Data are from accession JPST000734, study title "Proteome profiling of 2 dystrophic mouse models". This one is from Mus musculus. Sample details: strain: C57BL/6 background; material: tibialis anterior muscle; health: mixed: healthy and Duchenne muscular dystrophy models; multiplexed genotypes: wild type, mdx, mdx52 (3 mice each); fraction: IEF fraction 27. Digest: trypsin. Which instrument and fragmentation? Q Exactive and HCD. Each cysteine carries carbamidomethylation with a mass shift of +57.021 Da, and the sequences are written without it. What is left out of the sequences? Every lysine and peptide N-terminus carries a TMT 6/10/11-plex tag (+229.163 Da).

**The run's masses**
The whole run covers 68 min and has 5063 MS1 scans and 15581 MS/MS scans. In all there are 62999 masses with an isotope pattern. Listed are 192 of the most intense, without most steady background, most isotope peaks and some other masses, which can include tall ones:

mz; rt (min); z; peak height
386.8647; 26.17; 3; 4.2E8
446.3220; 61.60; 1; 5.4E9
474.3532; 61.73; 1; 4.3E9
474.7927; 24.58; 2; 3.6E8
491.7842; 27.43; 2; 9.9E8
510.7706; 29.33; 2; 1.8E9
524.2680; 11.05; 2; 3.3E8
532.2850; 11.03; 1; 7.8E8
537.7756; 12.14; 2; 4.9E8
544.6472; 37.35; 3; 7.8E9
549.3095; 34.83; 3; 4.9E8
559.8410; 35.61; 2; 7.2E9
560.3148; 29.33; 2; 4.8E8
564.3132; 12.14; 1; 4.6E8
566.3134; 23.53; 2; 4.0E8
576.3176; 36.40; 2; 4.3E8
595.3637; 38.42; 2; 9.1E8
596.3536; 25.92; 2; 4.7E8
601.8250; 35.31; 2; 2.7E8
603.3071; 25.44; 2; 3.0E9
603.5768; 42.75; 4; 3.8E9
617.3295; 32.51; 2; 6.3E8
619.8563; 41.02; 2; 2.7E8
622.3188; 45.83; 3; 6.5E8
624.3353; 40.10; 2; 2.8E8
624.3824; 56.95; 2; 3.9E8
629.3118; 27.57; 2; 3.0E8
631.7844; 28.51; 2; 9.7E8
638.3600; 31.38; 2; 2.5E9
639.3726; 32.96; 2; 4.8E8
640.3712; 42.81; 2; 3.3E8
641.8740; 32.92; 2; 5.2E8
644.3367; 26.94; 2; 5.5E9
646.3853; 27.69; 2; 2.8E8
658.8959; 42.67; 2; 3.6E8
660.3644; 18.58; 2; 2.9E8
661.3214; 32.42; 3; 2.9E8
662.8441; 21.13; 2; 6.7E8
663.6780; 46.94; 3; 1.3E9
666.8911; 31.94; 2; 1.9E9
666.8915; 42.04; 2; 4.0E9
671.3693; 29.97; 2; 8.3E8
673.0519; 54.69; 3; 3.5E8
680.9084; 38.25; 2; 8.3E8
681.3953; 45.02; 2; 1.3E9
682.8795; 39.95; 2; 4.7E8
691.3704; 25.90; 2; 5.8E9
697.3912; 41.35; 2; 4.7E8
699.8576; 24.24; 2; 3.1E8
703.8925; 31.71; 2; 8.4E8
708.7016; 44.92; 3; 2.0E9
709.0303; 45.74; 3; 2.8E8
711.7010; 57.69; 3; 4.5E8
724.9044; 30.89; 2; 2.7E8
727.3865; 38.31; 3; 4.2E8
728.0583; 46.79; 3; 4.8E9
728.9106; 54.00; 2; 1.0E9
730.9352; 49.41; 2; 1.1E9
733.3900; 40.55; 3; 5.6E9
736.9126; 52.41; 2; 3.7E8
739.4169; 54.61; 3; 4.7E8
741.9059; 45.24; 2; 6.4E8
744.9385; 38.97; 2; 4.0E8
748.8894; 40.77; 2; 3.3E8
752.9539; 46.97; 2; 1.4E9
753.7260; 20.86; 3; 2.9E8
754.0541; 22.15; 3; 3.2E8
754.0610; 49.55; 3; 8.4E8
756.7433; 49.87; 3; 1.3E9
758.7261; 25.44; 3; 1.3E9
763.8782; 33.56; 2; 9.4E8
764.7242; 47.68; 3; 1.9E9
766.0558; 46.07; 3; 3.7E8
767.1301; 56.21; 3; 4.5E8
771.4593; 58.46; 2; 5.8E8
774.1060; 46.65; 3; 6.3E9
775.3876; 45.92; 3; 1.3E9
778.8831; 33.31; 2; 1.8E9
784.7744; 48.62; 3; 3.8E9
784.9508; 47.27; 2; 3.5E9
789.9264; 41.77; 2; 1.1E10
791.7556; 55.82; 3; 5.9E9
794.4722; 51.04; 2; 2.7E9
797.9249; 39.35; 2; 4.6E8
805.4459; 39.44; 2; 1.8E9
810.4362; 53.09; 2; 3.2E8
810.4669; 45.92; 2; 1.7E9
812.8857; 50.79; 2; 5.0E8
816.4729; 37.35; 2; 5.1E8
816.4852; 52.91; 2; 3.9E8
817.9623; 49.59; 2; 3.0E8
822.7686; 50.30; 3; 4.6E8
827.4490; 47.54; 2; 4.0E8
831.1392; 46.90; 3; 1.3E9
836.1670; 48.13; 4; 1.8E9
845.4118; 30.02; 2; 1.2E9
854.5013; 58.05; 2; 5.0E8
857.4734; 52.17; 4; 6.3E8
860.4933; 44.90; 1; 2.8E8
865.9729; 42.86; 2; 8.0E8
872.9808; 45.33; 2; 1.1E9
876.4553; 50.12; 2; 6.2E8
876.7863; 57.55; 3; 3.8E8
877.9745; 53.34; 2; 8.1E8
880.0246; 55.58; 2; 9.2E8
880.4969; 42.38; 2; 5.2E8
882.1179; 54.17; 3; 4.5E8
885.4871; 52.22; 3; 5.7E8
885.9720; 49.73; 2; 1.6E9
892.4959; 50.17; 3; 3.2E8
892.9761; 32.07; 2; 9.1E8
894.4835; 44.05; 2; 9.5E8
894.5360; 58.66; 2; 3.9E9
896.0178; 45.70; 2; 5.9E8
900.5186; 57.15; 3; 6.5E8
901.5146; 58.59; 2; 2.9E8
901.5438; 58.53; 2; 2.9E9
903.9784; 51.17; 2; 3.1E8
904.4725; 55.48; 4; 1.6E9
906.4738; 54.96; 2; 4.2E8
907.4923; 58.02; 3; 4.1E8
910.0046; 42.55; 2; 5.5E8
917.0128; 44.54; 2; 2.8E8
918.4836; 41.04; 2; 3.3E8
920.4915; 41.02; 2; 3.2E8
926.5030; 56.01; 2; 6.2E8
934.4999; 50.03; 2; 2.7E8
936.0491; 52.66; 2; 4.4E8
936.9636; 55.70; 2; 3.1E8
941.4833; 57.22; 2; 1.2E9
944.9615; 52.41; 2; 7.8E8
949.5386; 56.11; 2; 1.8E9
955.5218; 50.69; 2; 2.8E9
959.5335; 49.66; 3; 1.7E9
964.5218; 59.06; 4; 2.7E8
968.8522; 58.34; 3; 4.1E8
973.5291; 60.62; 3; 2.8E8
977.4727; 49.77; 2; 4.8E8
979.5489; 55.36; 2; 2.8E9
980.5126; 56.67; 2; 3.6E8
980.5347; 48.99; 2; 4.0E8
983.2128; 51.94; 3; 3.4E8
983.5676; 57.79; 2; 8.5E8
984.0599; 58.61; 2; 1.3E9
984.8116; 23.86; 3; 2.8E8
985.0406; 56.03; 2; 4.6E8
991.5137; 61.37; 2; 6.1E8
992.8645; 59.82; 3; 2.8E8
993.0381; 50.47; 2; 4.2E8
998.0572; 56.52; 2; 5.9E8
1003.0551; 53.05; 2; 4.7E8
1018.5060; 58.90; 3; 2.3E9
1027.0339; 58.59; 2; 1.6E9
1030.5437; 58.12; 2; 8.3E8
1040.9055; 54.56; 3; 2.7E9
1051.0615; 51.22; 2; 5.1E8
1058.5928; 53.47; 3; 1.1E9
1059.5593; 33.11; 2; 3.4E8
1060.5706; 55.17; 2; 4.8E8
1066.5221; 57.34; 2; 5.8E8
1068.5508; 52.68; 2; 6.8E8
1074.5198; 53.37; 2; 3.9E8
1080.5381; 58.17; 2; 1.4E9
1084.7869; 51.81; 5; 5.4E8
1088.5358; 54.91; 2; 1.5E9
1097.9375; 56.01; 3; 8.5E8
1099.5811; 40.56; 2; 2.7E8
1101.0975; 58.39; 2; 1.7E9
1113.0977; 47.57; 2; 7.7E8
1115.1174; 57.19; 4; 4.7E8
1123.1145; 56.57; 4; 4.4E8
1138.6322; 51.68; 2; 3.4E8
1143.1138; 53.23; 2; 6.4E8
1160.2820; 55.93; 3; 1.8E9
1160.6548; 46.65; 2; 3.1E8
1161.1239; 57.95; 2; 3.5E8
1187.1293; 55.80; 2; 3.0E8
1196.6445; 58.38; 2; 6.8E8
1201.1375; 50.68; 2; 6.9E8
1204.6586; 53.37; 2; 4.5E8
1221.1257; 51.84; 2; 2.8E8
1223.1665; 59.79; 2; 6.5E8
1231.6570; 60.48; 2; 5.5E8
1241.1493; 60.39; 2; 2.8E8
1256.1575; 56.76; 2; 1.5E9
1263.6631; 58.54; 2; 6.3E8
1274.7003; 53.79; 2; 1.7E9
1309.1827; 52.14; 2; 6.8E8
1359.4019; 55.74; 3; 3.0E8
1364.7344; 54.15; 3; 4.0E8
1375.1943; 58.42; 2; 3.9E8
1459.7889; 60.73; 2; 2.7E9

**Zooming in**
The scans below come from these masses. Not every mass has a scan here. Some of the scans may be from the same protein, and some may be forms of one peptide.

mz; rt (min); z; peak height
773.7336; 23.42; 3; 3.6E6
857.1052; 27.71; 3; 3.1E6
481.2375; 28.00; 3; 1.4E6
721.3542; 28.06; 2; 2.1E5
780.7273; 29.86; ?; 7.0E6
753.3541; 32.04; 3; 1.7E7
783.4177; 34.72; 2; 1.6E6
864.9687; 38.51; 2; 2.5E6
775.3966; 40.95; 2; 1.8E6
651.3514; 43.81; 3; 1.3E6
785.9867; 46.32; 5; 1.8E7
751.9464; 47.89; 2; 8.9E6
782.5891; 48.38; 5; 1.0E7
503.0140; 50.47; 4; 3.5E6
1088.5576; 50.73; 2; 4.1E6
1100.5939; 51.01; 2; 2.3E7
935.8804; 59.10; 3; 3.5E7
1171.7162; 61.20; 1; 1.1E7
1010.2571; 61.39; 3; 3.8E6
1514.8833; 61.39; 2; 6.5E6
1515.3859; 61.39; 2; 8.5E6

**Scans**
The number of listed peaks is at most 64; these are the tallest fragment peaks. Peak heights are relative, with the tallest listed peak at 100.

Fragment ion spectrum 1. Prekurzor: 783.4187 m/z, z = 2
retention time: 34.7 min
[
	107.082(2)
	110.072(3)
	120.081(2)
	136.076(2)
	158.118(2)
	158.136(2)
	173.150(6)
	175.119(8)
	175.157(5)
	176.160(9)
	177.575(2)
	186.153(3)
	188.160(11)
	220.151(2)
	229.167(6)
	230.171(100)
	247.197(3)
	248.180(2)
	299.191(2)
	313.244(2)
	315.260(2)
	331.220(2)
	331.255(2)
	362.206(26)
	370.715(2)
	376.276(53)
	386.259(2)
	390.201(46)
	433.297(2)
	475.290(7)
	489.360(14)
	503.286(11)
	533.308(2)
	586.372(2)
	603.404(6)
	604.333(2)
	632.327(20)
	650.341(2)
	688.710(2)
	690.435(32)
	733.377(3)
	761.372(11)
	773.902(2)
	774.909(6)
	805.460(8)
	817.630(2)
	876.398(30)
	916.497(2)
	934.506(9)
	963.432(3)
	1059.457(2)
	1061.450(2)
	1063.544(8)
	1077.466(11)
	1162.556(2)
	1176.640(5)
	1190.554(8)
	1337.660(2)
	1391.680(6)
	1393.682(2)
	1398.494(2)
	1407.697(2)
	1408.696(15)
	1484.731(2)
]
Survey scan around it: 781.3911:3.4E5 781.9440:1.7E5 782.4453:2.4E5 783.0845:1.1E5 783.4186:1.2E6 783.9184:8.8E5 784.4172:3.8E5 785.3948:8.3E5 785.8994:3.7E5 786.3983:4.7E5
Call: CLEEDSNLK - 0.99
Marked peaks: 376.276 [y1] | 489.360 [y2] | 603.404 [y3] | 690.435 [y4] | 805.460 [y5] | 934.506 [y6] | 1063.544 [y7] | 1176.640 [y8] | 390.201 [b1] | 503.286 [b2] | 632.327 [b3] | 761.372 [b4] | 876.398 [b5] | 963.432 [b6] | 1077.466 [b7] | 1190.554 [b8] | 586.372 [y3-NH3] | 916.497 [y6-H2O] | 1059.457 [b7-H2O] | 362.206 [a1] | 475.290 [a2] | 604.333 [a3] | 733.377 [a4] | 1162.556 [a8] | 774.909 [precursor-NH3++] | 230.171 [tag ion]

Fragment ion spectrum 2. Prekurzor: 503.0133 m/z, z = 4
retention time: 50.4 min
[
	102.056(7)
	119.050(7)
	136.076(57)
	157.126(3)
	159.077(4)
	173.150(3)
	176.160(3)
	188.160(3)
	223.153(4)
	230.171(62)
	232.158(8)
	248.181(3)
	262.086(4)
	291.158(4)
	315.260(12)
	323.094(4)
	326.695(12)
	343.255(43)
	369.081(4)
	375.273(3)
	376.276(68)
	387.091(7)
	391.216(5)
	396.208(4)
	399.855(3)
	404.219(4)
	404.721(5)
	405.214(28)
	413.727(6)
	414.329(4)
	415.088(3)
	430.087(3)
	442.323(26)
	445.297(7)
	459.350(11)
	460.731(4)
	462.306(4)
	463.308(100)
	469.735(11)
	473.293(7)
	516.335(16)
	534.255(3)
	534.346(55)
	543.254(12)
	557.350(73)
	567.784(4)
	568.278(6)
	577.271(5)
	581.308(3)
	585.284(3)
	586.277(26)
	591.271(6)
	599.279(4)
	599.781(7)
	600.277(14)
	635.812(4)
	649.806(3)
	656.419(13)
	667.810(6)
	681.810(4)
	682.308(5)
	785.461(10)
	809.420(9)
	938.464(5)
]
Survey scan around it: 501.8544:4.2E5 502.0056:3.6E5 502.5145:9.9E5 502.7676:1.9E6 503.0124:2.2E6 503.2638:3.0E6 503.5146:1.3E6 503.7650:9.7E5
Call: LVDVEEM(ox)NYLASK plus an aluminium ion in place of three protons (+23.958 Da), site not determined - 0.90
Marked peaks: 376.276 [y1] | 463.308 [y2] | 232.158 [y2++] | 534.346 [y3] | 343.255 [b1] | 442.323 [b2] | 581.308 [b3] | 809.420 [b5] | 938.464 [b6] | 445.297 [y2-H2O] | 223.153 [y2-H2O++] | 516.335 [y3-H2O] | 315.260 [a1] | 414.329 [a2] | 159.077 [internal AS] | 262.086 [internal M(ox)N] | 102.056 [imm. E] | 136.076 [imm. Y] | 230.171 [tag ion]

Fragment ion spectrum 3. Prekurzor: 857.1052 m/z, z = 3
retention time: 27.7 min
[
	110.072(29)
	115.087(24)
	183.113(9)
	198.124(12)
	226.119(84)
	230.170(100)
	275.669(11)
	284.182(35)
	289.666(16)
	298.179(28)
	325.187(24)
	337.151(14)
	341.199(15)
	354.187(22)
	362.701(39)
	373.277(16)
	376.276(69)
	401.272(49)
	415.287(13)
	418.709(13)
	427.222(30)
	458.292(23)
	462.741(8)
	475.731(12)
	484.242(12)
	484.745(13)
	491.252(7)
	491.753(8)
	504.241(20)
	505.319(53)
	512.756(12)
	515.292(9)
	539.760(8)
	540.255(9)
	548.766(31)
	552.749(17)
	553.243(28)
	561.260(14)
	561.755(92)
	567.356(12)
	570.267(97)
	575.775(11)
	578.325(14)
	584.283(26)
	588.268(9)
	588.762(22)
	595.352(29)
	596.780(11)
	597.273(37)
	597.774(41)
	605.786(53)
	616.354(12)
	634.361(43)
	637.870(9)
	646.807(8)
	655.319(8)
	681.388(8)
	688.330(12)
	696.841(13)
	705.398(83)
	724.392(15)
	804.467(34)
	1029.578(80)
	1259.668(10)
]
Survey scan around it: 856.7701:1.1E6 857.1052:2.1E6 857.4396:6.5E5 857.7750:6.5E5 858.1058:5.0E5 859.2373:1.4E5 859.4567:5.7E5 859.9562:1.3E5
Call: EAEEMTEKPEMTAEEK - 0.75; else another sequence or form - 0.25
Marked peaks: 376.276 [y1] | 505.319 [y2] | 634.361 [y3] | 705.398 [y4] | 688.330 [b4] | 616.354 [y3-H2O] | 230.170 [tag ion]

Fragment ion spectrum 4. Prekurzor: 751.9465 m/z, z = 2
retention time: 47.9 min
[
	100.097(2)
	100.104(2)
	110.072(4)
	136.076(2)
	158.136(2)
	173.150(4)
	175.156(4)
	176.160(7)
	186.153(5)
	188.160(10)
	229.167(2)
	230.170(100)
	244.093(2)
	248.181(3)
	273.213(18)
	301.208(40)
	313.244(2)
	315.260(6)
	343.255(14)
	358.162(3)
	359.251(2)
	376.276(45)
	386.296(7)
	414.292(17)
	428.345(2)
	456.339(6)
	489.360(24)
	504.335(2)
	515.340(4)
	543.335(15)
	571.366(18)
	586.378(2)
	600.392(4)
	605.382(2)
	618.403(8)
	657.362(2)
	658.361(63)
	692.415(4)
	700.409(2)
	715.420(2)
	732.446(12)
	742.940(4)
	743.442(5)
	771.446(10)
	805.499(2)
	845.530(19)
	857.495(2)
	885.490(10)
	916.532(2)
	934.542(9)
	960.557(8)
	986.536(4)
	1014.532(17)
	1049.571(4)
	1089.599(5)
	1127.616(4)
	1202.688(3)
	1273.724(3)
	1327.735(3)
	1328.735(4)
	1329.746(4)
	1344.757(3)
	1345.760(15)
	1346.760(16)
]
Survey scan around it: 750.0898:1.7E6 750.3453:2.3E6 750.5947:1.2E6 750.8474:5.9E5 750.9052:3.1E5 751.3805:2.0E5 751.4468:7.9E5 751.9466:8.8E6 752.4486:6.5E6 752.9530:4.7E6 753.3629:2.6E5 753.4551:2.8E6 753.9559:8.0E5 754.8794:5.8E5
Call: ALEDINELK - 0.99
Marked peaks: 376.276 [y1] | 489.360 [y2] | 618.403 [y3] | 732.446 [y4] | 845.530 [y5] | 960.557 [y6] | 1089.599 [y7] | 1202.688 [y8] | 301.208 [b1] | 414.292 [b2] | 543.335 [b3] | 658.361 [b4] | 771.446 [b5] | 885.490 [b6] | 1014.532 [b7] | 1127.616 [b8] | 359.251 [y1-NH3] | 600.392 [y3-H2O] | 715.420 [y4-NH3] | 273.213 [a1] | 386.296 [a2] | 515.340 [a3] | 857.495 [a6] | 986.536 [a7] | 742.940 [precursor-H2O++] | 244.093 [internal NE] | 358.162 [internal LED] | 230.170 [tag ion] | 743.442 [precursor-H2O++ M+1]

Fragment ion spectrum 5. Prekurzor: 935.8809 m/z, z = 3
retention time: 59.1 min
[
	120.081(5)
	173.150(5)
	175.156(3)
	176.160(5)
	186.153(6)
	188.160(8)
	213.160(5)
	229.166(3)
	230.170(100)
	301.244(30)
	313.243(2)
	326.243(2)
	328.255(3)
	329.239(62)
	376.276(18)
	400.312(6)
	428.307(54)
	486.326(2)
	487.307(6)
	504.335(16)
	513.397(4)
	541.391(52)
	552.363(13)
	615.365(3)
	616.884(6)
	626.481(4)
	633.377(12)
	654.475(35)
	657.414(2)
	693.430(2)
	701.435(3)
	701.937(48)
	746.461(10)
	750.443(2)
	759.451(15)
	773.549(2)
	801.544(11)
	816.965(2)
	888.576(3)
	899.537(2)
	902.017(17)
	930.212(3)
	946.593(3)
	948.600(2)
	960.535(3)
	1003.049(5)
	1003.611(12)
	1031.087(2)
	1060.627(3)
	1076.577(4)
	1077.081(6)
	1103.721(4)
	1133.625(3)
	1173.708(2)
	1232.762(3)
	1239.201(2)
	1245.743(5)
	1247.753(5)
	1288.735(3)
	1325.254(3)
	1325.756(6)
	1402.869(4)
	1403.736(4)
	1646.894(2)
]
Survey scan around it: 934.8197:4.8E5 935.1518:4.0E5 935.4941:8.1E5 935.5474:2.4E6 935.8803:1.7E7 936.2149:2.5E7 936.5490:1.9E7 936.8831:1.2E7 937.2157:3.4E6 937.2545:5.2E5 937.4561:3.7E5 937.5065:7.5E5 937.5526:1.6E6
Call: VVLLFSDGLDDGIEKLEQK - 0.99
Marked peaks: 376.276 [y1] | 504.335 [y2] | 633.377 [y3] | 746.461 [y4] | 1103.721 [y5] | 552.363 [y5++] | 1232.762 [y6] | 616.884 [y6++] | 1402.869 [y8] | 701.937 [y8++] | 759.451 [y9++] | 816.965 [y10++] | 902.017 [y12++] | 1003.049 [y14++] | 1076.577 [y15++] | 1239.201 [y18++] | 329.239 [b1] | 428.307 [b2] | 541.391 [b3] | 654.475 [b4] | 801.544 [b5] | 888.576 [b6] | 1003.611 [b7] | 1060.627 [b8] | 1173.708 [b9] | 1288.735 [b10] | 486.326 [y2-H2O] | 487.307 [y2-NH3] | 615.365 [y3-H2O] | 693.430 [y8-NH3++] | 750.443 [y9-H2O++] | 301.244 [a1] | 400.312 [a2] | 513.397 [a3] | 626.481 [a4] | 773.549 [a5] | 930.212 [precursor-NH3+++] | 213.160 [internal VL] | 326.243 [internal VLL] | 657.414 [internal GIEK] | 120.081 [imm. F] | 230.170 [tag ion] | 1077.081 [y15++ M+1]

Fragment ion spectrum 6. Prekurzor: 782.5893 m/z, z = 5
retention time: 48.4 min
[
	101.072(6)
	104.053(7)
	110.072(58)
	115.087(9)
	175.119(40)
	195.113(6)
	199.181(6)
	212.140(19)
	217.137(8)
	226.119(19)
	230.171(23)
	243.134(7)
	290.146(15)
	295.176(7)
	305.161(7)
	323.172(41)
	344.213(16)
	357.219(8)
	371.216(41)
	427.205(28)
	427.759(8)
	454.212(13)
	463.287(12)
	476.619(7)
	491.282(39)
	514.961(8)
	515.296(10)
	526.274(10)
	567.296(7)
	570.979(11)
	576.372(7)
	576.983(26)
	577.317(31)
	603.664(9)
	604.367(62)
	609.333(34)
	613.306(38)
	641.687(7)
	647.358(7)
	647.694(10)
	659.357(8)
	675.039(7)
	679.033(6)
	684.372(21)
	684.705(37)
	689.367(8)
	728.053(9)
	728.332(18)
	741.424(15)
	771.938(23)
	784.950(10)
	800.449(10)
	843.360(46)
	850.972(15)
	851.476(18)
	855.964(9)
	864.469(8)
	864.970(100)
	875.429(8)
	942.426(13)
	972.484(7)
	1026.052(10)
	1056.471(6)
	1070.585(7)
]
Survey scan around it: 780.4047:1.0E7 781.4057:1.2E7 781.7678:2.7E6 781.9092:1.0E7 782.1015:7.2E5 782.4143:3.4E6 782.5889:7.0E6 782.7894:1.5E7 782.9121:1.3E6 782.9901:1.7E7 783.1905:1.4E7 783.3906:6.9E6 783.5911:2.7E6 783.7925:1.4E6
Call: NFLHLTDKDGEPPQMLLEDSNNVDDSVHDR - 0.99
Marked peaks: 175.119 [y1] | 290.146 [y2] | 427.205 [y3] | 526.274 [y4] | 613.306 [y5] | 728.332 [y6] | 843.360 [y7] | 942.426 [y8] | 1056.471 [y9] | 344.213 [b1] | 491.282 [b2] | 604.367 [b3] | 741.424 [b4] | 371.216 [b4++] | 427.759 [b5++] | 1070.585 [b7] | 476.619 [b8+++] | 771.938 [b9++] | 514.961 [b9+++] | 800.449 [b10++] | 864.970 [b11++] | 576.983 [b11+++] | 609.333 [b12+++] | 641.687 [b13+++] | 1026.052 [b14++] | 684.372 [b14+++] | 728.053 [b15+++] | 855.964 [b11-H2O++] | 463.287 [a2] | 576.372 [a3] | 195.113 [internal PP] | 226.119 [internal PQ] | 243.134 [internal LE] | 323.172 [internal PPQ] | 454.212 [internal PPQM] | 567.296 [internal PPQML] | 659.357 [internal KDGE] | 689.367 [internal TDKD] | 101.072 [imm. Q] | 104.053 [imm. M] | 110.072 [imm. H] | 230.171 [tag ion] | 515.296 [b9+++ M+1] | 577.317 [b11+++ M+1] | 684.705 [b14+++ M+1]

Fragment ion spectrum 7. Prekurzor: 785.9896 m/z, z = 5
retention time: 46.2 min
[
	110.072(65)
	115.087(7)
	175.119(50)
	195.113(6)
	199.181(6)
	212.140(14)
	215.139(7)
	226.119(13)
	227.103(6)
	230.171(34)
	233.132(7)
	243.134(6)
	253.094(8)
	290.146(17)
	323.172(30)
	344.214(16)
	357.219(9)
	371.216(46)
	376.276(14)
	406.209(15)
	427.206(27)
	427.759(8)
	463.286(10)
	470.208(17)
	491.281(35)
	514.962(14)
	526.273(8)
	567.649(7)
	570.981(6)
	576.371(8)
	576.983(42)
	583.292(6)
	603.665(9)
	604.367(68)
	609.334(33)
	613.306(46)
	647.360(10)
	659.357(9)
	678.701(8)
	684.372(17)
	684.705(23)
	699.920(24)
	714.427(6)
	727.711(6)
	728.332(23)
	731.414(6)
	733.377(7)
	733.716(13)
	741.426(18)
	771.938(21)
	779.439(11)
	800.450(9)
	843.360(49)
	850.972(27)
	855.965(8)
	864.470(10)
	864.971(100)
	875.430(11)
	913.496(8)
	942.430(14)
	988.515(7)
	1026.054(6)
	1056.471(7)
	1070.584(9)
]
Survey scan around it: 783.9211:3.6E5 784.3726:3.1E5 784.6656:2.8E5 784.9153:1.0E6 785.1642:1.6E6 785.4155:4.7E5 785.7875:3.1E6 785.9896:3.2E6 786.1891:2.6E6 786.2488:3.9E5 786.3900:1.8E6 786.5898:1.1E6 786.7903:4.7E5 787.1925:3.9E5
Call: NFLHLTDKDGEPPQM(ox)LLEDSNNVDDSVHDR at M+1 - 0.95
Marked peaks: 175.119 [y1] | 290.146 [y2] | 427.206 [y3] | 526.273 [y4] | 613.306 [y5] | 728.332 [y6] | 843.360 [y7] | 942.430 [y8] | 1056.471 [y9] | 344.214 [b1] | 491.281 [b2] | 604.367 [b3] | 741.426 [b4] | 371.216 [b4++] | 427.759 [b5++] | 1070.584 [b7] | 714.427 [b8++] | 771.938 [b9++] | 514.962 [b9+++] | 800.450 [b10++] | 864.971 [b11++] | 576.983 [b11+++] | 913.496 [b12++] | 609.334 [b12+++] | 1026.054 [b14++] | 684.372 [b14+++] | 733.377 [b15+++] | 855.965 [b11-H2O++] | 463.286 [a2] | 576.371 [a3] | 195.113 [internal PP] | 215.139 [internal LT] | 226.119 [internal PQ] | 227.103 [internal EP] | 243.134 [internal LE] | 253.094 [internal HD] | 323.172 [internal PPQ] | 470.208 [internal PPQM(ox)] | 583.292 [internal PPQM(ox)L] | 659.357 [internal KDGE] | 110.072 [imm. H] | 230.171 [tag ion] | 684.705 [b14+++ M+1] | 733.716 [b15+++ M+1]

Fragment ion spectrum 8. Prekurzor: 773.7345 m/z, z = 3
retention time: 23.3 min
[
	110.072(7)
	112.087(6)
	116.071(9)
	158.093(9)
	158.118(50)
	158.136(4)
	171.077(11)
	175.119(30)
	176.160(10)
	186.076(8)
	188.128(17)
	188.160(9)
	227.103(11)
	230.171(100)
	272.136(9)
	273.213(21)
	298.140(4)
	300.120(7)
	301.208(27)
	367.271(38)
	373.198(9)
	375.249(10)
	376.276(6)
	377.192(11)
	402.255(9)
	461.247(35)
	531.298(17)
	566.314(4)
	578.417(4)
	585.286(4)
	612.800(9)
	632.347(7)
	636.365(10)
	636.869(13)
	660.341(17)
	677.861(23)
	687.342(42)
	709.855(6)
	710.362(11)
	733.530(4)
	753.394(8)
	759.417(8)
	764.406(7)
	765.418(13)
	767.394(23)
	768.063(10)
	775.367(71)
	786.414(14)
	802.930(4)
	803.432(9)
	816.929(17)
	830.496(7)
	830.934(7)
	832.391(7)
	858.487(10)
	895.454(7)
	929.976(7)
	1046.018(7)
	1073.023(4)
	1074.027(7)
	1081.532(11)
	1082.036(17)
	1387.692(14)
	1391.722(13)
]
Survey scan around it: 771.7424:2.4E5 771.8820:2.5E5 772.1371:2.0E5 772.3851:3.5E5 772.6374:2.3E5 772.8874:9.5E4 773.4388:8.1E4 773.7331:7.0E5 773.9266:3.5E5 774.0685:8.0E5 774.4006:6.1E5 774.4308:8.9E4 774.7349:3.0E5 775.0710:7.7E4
Call: ATEEDGSEQKVPEATNR - 0.99
Marked peaks: 175.119 [y1] | 461.247 [y4] | 687.342 [y6] | 786.414 [y7] | 636.365 [y9++] | 301.208 [b1] | 402.255 [b2] | 531.298 [b3] | 660.341 [b4] | 775.367 [b5] | 832.391 [b6] | 767.394 [b10++] | 816.929 [b11++] | 929.976 [b13++] | 158.093 [y1-NH3] | 272.136 [y2-NH3] | 764.406 [y12-NH3++] | 273.213 [a1] | 632.347 [a4] | 768.063 [precursor-NH3+++] | 227.103 [internal PE] | 298.140 [internal PEA] | 112.087 [imm. R-NH3] | 230.171 [tag ion] | 636.869 [y9++ M+1]

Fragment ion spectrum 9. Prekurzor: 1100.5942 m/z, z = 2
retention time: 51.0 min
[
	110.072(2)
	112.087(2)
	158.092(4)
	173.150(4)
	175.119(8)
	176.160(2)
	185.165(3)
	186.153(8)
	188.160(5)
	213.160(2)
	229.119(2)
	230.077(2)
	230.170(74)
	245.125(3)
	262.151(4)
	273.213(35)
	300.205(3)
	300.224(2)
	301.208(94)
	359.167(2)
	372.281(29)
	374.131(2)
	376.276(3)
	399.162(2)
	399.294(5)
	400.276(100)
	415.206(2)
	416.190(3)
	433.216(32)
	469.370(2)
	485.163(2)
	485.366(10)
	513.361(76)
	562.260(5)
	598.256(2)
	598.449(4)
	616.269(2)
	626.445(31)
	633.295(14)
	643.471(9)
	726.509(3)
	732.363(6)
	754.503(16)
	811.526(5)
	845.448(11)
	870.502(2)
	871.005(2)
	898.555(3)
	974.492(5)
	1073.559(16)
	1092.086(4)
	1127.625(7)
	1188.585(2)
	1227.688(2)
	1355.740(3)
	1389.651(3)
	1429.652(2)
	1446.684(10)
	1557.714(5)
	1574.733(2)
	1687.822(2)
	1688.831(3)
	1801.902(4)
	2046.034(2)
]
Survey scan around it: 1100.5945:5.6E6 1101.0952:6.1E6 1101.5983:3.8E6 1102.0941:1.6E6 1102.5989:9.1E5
Call: AVLLQGSNDVELVAEGNSR - 0.99
Marked peaks: 175.119 [y1] | 262.151 [y2] | 433.216 [y4] | 562.260 [y5] | 633.295 [y6] | 732.363 [y7] | 845.448 [y8] | 974.492 [y9] | 1073.559 [y10] | 1188.585 [y11] | 1389.651 [y13] | 1446.684 [y14] | 1574.733 [y15] | 1687.822 [y16] | 301.208 [b1] | 400.276 [b2] | 513.361 [b3] | 626.445 [b4] | 754.503 [b5] | 811.526 [b6] | 898.555 [b7] | 1127.625 [b9] | 1355.740 [b11] | 158.092 [y1-NH3] | 245.125 [y2-NH3] | 359.167 [y3-NH3] | 415.206 [y4-H2O] | 416.190 [y4-NH3] | 616.269 [y6-NH3] | 1429.652 [y14-NH3] | 1557.714 [y15-NH3] | 273.213 [a1] | 372.281 [a2] | 485.366 [a3] | 598.449 [a4] | 726.509 [a5] | 1092.086 [precursor-NH3++] | 185.165 [internal VL-CO] | 213.160 [internal VL] | 229.119 [internal VE] | 230.077 [internal ND] | 374.131 [internal GSND] | 112.087 [imm. R-NH3] | 230.170 [tag ion] | 1688.831 [y16 M+1]

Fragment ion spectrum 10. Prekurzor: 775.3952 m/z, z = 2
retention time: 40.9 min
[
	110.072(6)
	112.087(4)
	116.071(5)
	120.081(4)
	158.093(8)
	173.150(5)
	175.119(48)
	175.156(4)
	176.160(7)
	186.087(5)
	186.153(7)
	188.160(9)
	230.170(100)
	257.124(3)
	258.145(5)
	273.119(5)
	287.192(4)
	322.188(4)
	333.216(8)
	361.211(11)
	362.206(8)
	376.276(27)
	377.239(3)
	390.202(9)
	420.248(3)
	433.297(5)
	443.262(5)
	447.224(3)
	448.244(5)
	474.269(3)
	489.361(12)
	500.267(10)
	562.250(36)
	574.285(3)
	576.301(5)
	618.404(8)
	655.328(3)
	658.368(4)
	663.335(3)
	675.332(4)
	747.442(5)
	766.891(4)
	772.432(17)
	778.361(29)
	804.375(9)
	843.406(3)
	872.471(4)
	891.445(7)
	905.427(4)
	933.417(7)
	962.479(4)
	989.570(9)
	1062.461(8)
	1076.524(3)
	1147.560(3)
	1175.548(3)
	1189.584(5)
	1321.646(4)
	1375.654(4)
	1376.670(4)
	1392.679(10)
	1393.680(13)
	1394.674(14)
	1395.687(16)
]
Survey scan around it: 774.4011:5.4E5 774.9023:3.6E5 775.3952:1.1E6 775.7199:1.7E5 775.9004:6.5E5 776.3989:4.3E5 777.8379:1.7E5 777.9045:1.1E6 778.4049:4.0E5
Call: MSQSDIANAIDR - 0.99
Marked peaks: 175.119 [y1] | 474.269 [y4] | 772.432 [y7] | 1189.584 [y11] | 361.211 [b1] | 448.244 [b2] | 576.301 [b3] | 663.335 [b4] | 778.361 [b5] | 891.445 [b6] | 962.479 [b7] | 1076.524 [b8] | 1147.560 [b9] | 158.093 [y1-NH3] | 273.119 [y2-NH3] | 333.216 [a1] | 420.248 [a2] | 766.891 [precursor-NH3++] | 257.124 [internal ANA] | 112.087 [imm. R-NH3] | 230.170 [tag ion]

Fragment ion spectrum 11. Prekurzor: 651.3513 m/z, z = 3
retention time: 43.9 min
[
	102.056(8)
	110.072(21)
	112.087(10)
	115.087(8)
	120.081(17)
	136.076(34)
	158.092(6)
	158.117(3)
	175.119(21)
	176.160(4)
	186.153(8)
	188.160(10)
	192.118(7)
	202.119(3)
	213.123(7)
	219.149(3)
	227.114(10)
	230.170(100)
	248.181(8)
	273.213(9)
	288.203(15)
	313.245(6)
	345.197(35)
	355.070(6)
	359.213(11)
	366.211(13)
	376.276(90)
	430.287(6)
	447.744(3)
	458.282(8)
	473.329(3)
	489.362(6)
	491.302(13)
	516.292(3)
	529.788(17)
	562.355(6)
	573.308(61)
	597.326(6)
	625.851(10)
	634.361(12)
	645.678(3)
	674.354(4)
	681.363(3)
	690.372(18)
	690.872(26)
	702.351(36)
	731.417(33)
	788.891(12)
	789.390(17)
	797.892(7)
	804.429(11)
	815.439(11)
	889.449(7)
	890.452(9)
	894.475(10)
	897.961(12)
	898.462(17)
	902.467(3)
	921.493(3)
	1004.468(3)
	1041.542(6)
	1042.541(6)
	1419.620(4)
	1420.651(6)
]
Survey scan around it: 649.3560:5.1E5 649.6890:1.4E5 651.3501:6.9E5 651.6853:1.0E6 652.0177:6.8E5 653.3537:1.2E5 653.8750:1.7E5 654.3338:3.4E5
Call: DLDELSRYPE(me)DK - 0.90
Marked peaks: 376.276 [y1] | 491.302 [y2] | 634.361 [y3] | 731.417 [y4] | 366.211 [y4++] | 894.475 [y5] | 447.744 [y5++] | 625.851 [y8++] | 690.372 [y9++] | 804.429 [y11++] | 345.197 [b1] | 458.282 [b2] | 573.308 [b3] | 702.351 [b4] | 815.439 [b5] | 902.467 [b6] | 529.788 [b7++] | 788.891 [b11++] | 681.363 [y9-H2O++] | 1041.542 [b7-NH3] | 430.287 [a2] | 674.354 [a4] | 645.678 [precursor-NH3+++] | 102.056 [imm. E] | 112.087 [imm. R-NH3] | 136.076 [imm. Y] | 230.170 [tag ion] | 690.872 [y9++ M+1] | 789.390 [b11++ M+1] | 1042.541 [b7-NH3 M+1]

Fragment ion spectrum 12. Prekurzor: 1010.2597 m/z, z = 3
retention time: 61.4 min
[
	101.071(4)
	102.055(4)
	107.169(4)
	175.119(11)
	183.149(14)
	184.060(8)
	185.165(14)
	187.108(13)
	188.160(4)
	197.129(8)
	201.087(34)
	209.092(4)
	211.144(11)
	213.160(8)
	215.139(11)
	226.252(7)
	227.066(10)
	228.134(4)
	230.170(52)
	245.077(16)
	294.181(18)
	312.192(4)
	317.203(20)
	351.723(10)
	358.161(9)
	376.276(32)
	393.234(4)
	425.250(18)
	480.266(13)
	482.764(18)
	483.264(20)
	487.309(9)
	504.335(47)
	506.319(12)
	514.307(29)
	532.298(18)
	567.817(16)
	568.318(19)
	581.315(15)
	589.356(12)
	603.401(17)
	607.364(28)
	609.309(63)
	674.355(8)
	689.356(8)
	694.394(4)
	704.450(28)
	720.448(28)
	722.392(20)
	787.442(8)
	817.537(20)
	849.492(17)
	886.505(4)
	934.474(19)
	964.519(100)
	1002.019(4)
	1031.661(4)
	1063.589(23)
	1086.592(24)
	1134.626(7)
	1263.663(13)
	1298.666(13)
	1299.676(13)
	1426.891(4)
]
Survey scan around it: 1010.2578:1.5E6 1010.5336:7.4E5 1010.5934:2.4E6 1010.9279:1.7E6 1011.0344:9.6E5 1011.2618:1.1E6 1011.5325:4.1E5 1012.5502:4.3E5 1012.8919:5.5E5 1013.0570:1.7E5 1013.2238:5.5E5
Call: YLTLEDVAELVQPSPLTLLTVQK - 0.99
Marked peaks: 376.276 [y1] | 504.335 [y2] | 603.401 [y3] | 704.450 [y4] | 817.537 [y5] | 1031.661 [y7] | 393.234 [b1] | 506.319 [b2] | 607.364 [b3] | 720.448 [b4] | 849.492 [b5] | 964.519 [b6] | 1063.589 [b7] | 1134.626 [b8] | 1263.663 [b9] | 487.309 [y2-NH3] | 589.356 [b3-H2O] | 294.181 [internal PLT-H2O] | 312.192 [internal PLT] | 358.161 [internal LED] | 101.071 [imm. Q] | 102.055 [imm. E] | 230.170 [tag ion]

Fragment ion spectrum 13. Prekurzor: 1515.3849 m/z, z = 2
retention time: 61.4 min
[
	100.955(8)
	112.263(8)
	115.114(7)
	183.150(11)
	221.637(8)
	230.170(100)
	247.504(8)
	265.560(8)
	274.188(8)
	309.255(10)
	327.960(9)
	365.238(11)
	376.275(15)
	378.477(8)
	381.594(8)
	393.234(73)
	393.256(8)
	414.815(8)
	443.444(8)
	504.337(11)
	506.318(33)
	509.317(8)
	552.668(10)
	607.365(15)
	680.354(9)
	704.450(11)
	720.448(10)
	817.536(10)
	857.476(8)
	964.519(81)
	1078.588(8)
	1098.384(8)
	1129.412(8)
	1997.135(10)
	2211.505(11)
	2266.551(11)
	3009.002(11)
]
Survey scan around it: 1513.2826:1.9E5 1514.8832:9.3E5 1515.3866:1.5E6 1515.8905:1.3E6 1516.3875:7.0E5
Call: YLTLEDVAELVQPSPLTLLTVQK at M+1 - 0.90
Marked peaks: 376.275 [y1] | 504.337 [y2] | 704.450 [y4] | 817.536 [y5] | 393.234 [b1] | 506.318 [b2] | 607.365 [b3] | 720.448 [b4] | 964.519 [b6] | 365.238 [a1] | 230.170 [tag ion]

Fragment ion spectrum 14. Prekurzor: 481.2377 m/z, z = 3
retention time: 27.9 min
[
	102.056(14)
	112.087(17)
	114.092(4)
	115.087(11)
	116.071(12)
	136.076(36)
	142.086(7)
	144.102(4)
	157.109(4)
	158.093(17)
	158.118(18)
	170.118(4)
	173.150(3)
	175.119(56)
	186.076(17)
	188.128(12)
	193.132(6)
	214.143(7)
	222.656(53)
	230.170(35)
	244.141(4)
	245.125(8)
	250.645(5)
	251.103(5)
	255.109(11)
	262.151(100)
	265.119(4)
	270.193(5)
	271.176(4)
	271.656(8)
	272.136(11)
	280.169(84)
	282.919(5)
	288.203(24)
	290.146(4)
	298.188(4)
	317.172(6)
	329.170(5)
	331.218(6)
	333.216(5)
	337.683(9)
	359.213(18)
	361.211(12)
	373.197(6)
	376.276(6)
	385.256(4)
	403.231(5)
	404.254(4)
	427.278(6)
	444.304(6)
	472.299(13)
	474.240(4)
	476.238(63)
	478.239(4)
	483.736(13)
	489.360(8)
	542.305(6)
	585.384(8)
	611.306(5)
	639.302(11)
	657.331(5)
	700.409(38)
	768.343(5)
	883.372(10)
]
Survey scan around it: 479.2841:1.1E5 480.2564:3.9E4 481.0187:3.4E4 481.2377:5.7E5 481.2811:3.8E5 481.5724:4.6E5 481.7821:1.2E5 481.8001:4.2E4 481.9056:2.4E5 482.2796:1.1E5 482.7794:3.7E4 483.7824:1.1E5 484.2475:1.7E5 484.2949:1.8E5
Call: MDYEDDRLR - 0.99
Marked peaks: 175.119 [y1] | 288.203 [y2] | 444.304 [y3] | 222.656 [y3++] | 280.169 [y4++] | 337.683 [y5++] | 483.736 [y7++] | 361.211 [b1] | 476.238 [b2] | 639.302 [b3] | 768.343 [b4] | 883.372 [b5] | 157.109 [y1-H2O] | 158.093 [y1-NH3] | 270.193 [y2-H2O] | 271.176 [y2-NH3] | 427.278 [y3-NH3] | 214.143 [y3-NH3++] | 542.305 [y4-NH3] | 271.656 [y4-NH3++] | 657.331 [y5-NH3] | 329.170 [y5-NH3++] | 333.216 [a1] | 611.306 [a3] | 244.141 [internal DR-CO] | 272.136 [internal DR] | 102.056 [imm. E] | 112.087 [imm. R-NH3] | 136.076 [imm. Y] | 230.170 [tag ion]

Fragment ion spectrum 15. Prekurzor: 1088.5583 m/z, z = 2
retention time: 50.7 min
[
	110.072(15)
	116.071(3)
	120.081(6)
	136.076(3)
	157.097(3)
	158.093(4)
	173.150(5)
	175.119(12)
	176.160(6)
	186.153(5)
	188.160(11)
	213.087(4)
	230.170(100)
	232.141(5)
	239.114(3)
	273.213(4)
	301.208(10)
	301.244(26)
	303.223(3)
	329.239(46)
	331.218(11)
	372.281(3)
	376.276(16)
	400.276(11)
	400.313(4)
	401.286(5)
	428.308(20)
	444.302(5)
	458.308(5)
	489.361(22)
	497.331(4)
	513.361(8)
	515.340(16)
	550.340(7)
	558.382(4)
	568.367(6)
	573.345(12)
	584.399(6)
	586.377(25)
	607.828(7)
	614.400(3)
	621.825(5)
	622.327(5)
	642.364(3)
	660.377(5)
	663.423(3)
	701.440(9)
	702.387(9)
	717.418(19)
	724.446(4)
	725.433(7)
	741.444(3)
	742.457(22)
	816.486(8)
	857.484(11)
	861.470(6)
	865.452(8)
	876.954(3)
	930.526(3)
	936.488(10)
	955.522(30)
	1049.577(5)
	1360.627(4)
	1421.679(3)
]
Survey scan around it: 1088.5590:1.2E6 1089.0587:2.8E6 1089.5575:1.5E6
Call: VVSAMVNCNDDQGVLLGR - 0.99
Marked peaks: 175.119 [y1] | 232.141 [y2] | 458.308 [y4] | 614.400 [y6] | 742.457 [y7] | 857.484 [y8] | 1360.627 [y12] | 329.239 [b1] | 428.308 [b2] | 515.340 [b3] | 586.377 [b4] | 717.418 [b5] | 816.486 [b6] | 930.526 [b7] | 158.093 [y1-NH3] | 725.433 [y7-NH3] | 497.331 [b3-H2O] | 568.367 [b4-H2O] | 301.244 [a1] | 400.313 [a2] | 558.382 [a4] | 230.170 [tag ion]

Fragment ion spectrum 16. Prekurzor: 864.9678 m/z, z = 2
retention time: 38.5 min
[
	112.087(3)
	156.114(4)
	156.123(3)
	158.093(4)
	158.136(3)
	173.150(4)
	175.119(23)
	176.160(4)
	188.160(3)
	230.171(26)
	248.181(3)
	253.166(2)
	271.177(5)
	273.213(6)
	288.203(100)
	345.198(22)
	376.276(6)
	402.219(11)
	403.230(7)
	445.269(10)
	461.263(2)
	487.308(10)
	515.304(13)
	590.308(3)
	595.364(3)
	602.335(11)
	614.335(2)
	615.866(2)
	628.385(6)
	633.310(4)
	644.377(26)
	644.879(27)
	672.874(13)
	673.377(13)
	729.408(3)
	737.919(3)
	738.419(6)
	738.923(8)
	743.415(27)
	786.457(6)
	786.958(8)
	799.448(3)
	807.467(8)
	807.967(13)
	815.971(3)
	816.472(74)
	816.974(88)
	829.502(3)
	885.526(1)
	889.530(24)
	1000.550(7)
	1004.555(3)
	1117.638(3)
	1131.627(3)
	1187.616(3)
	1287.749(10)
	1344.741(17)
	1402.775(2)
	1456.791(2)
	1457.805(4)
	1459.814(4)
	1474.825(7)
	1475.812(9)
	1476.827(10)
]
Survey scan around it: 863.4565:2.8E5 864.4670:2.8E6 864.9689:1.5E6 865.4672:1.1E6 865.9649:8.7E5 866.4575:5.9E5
Call: no confident match

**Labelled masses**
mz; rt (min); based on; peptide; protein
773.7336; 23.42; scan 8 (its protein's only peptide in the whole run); ATEEDGSEQKVPEATNR; Serpinc1 (rests on one peptide)
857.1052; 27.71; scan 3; EAEEMTEKPEMTAEEK (uncertain); -
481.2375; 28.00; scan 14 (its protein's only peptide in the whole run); MDYEDDRLR; Matr3 (rests on one peptide)
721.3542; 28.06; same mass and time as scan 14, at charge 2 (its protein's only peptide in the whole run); MDYEDDRLR; Matr3 (rests on one peptide)
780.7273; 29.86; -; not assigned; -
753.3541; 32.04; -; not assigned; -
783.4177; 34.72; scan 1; CLEEDSNLK; Rnf213
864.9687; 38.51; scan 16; not assigned; -
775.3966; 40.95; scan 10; MSQSDIANAIDR; Col6a6
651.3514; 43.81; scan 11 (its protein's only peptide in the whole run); DLDELSRYPE(me)DK; Matr3 (rests on one peptide)
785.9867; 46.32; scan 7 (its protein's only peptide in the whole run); NFLHLTDKDGEPPQM(ox)LLEDSNNVDDSVHDR at M+1; Usp47 (rests on one peptide)
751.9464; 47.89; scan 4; ALEDINELK; Rnf213
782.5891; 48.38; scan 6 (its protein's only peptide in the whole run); NFLHLTDKDGEPPQMLLEDSNNVDDSVHDR; Usp47 (rests on one peptide)
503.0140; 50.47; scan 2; LVDVEEM(ox)NYLASK and an aluminium ion in place of three protons (+23.958 Da), position not fixed by the fragments; Acsl1
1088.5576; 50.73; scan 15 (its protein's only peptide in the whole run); VVSAMVNCNDDQGVLLGR; Tgm2 (rests on one peptide)
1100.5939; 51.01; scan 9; AVLLQGSNDVELVAEGNSR; Col1a2
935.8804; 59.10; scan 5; VVLLFSDGLDDGIEKLEQK; Col6a6
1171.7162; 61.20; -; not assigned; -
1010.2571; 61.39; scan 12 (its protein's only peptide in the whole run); YLTLEDVAELVQPSPLTLLTVQK; Tpp1 (rests on one peptide)
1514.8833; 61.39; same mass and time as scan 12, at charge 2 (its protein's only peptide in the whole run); YLTLEDVAELVQPSPLTLLTVQK; Tpp1 (rests on one peptide)
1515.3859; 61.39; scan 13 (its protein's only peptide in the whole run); YLTLEDVAELVQPSPLTLLTVQK at M+1; Tpp1 (rests on one peptide)

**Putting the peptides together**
- Scans 1 and 4: 2 peptides of E3 ubiquitin-protein ligase RNF213 (Rnf213, E9Q555). These scans cover residues 1397-1405 and 3908-3916 of its 5148 residues.
- Scans 5 and 10: 2 peptides of Collagen alpha-6(VI) chain (Col6a6, Q8C6K9). These scans cover residues 679-690 and 1297-1315 of its 2265 residues.
- Scans 11 and 14: 2 peptides of Matrin-3 (Matr3, Q8K310). These scans cover residues 121-132 and 217-225 of its 846 residues.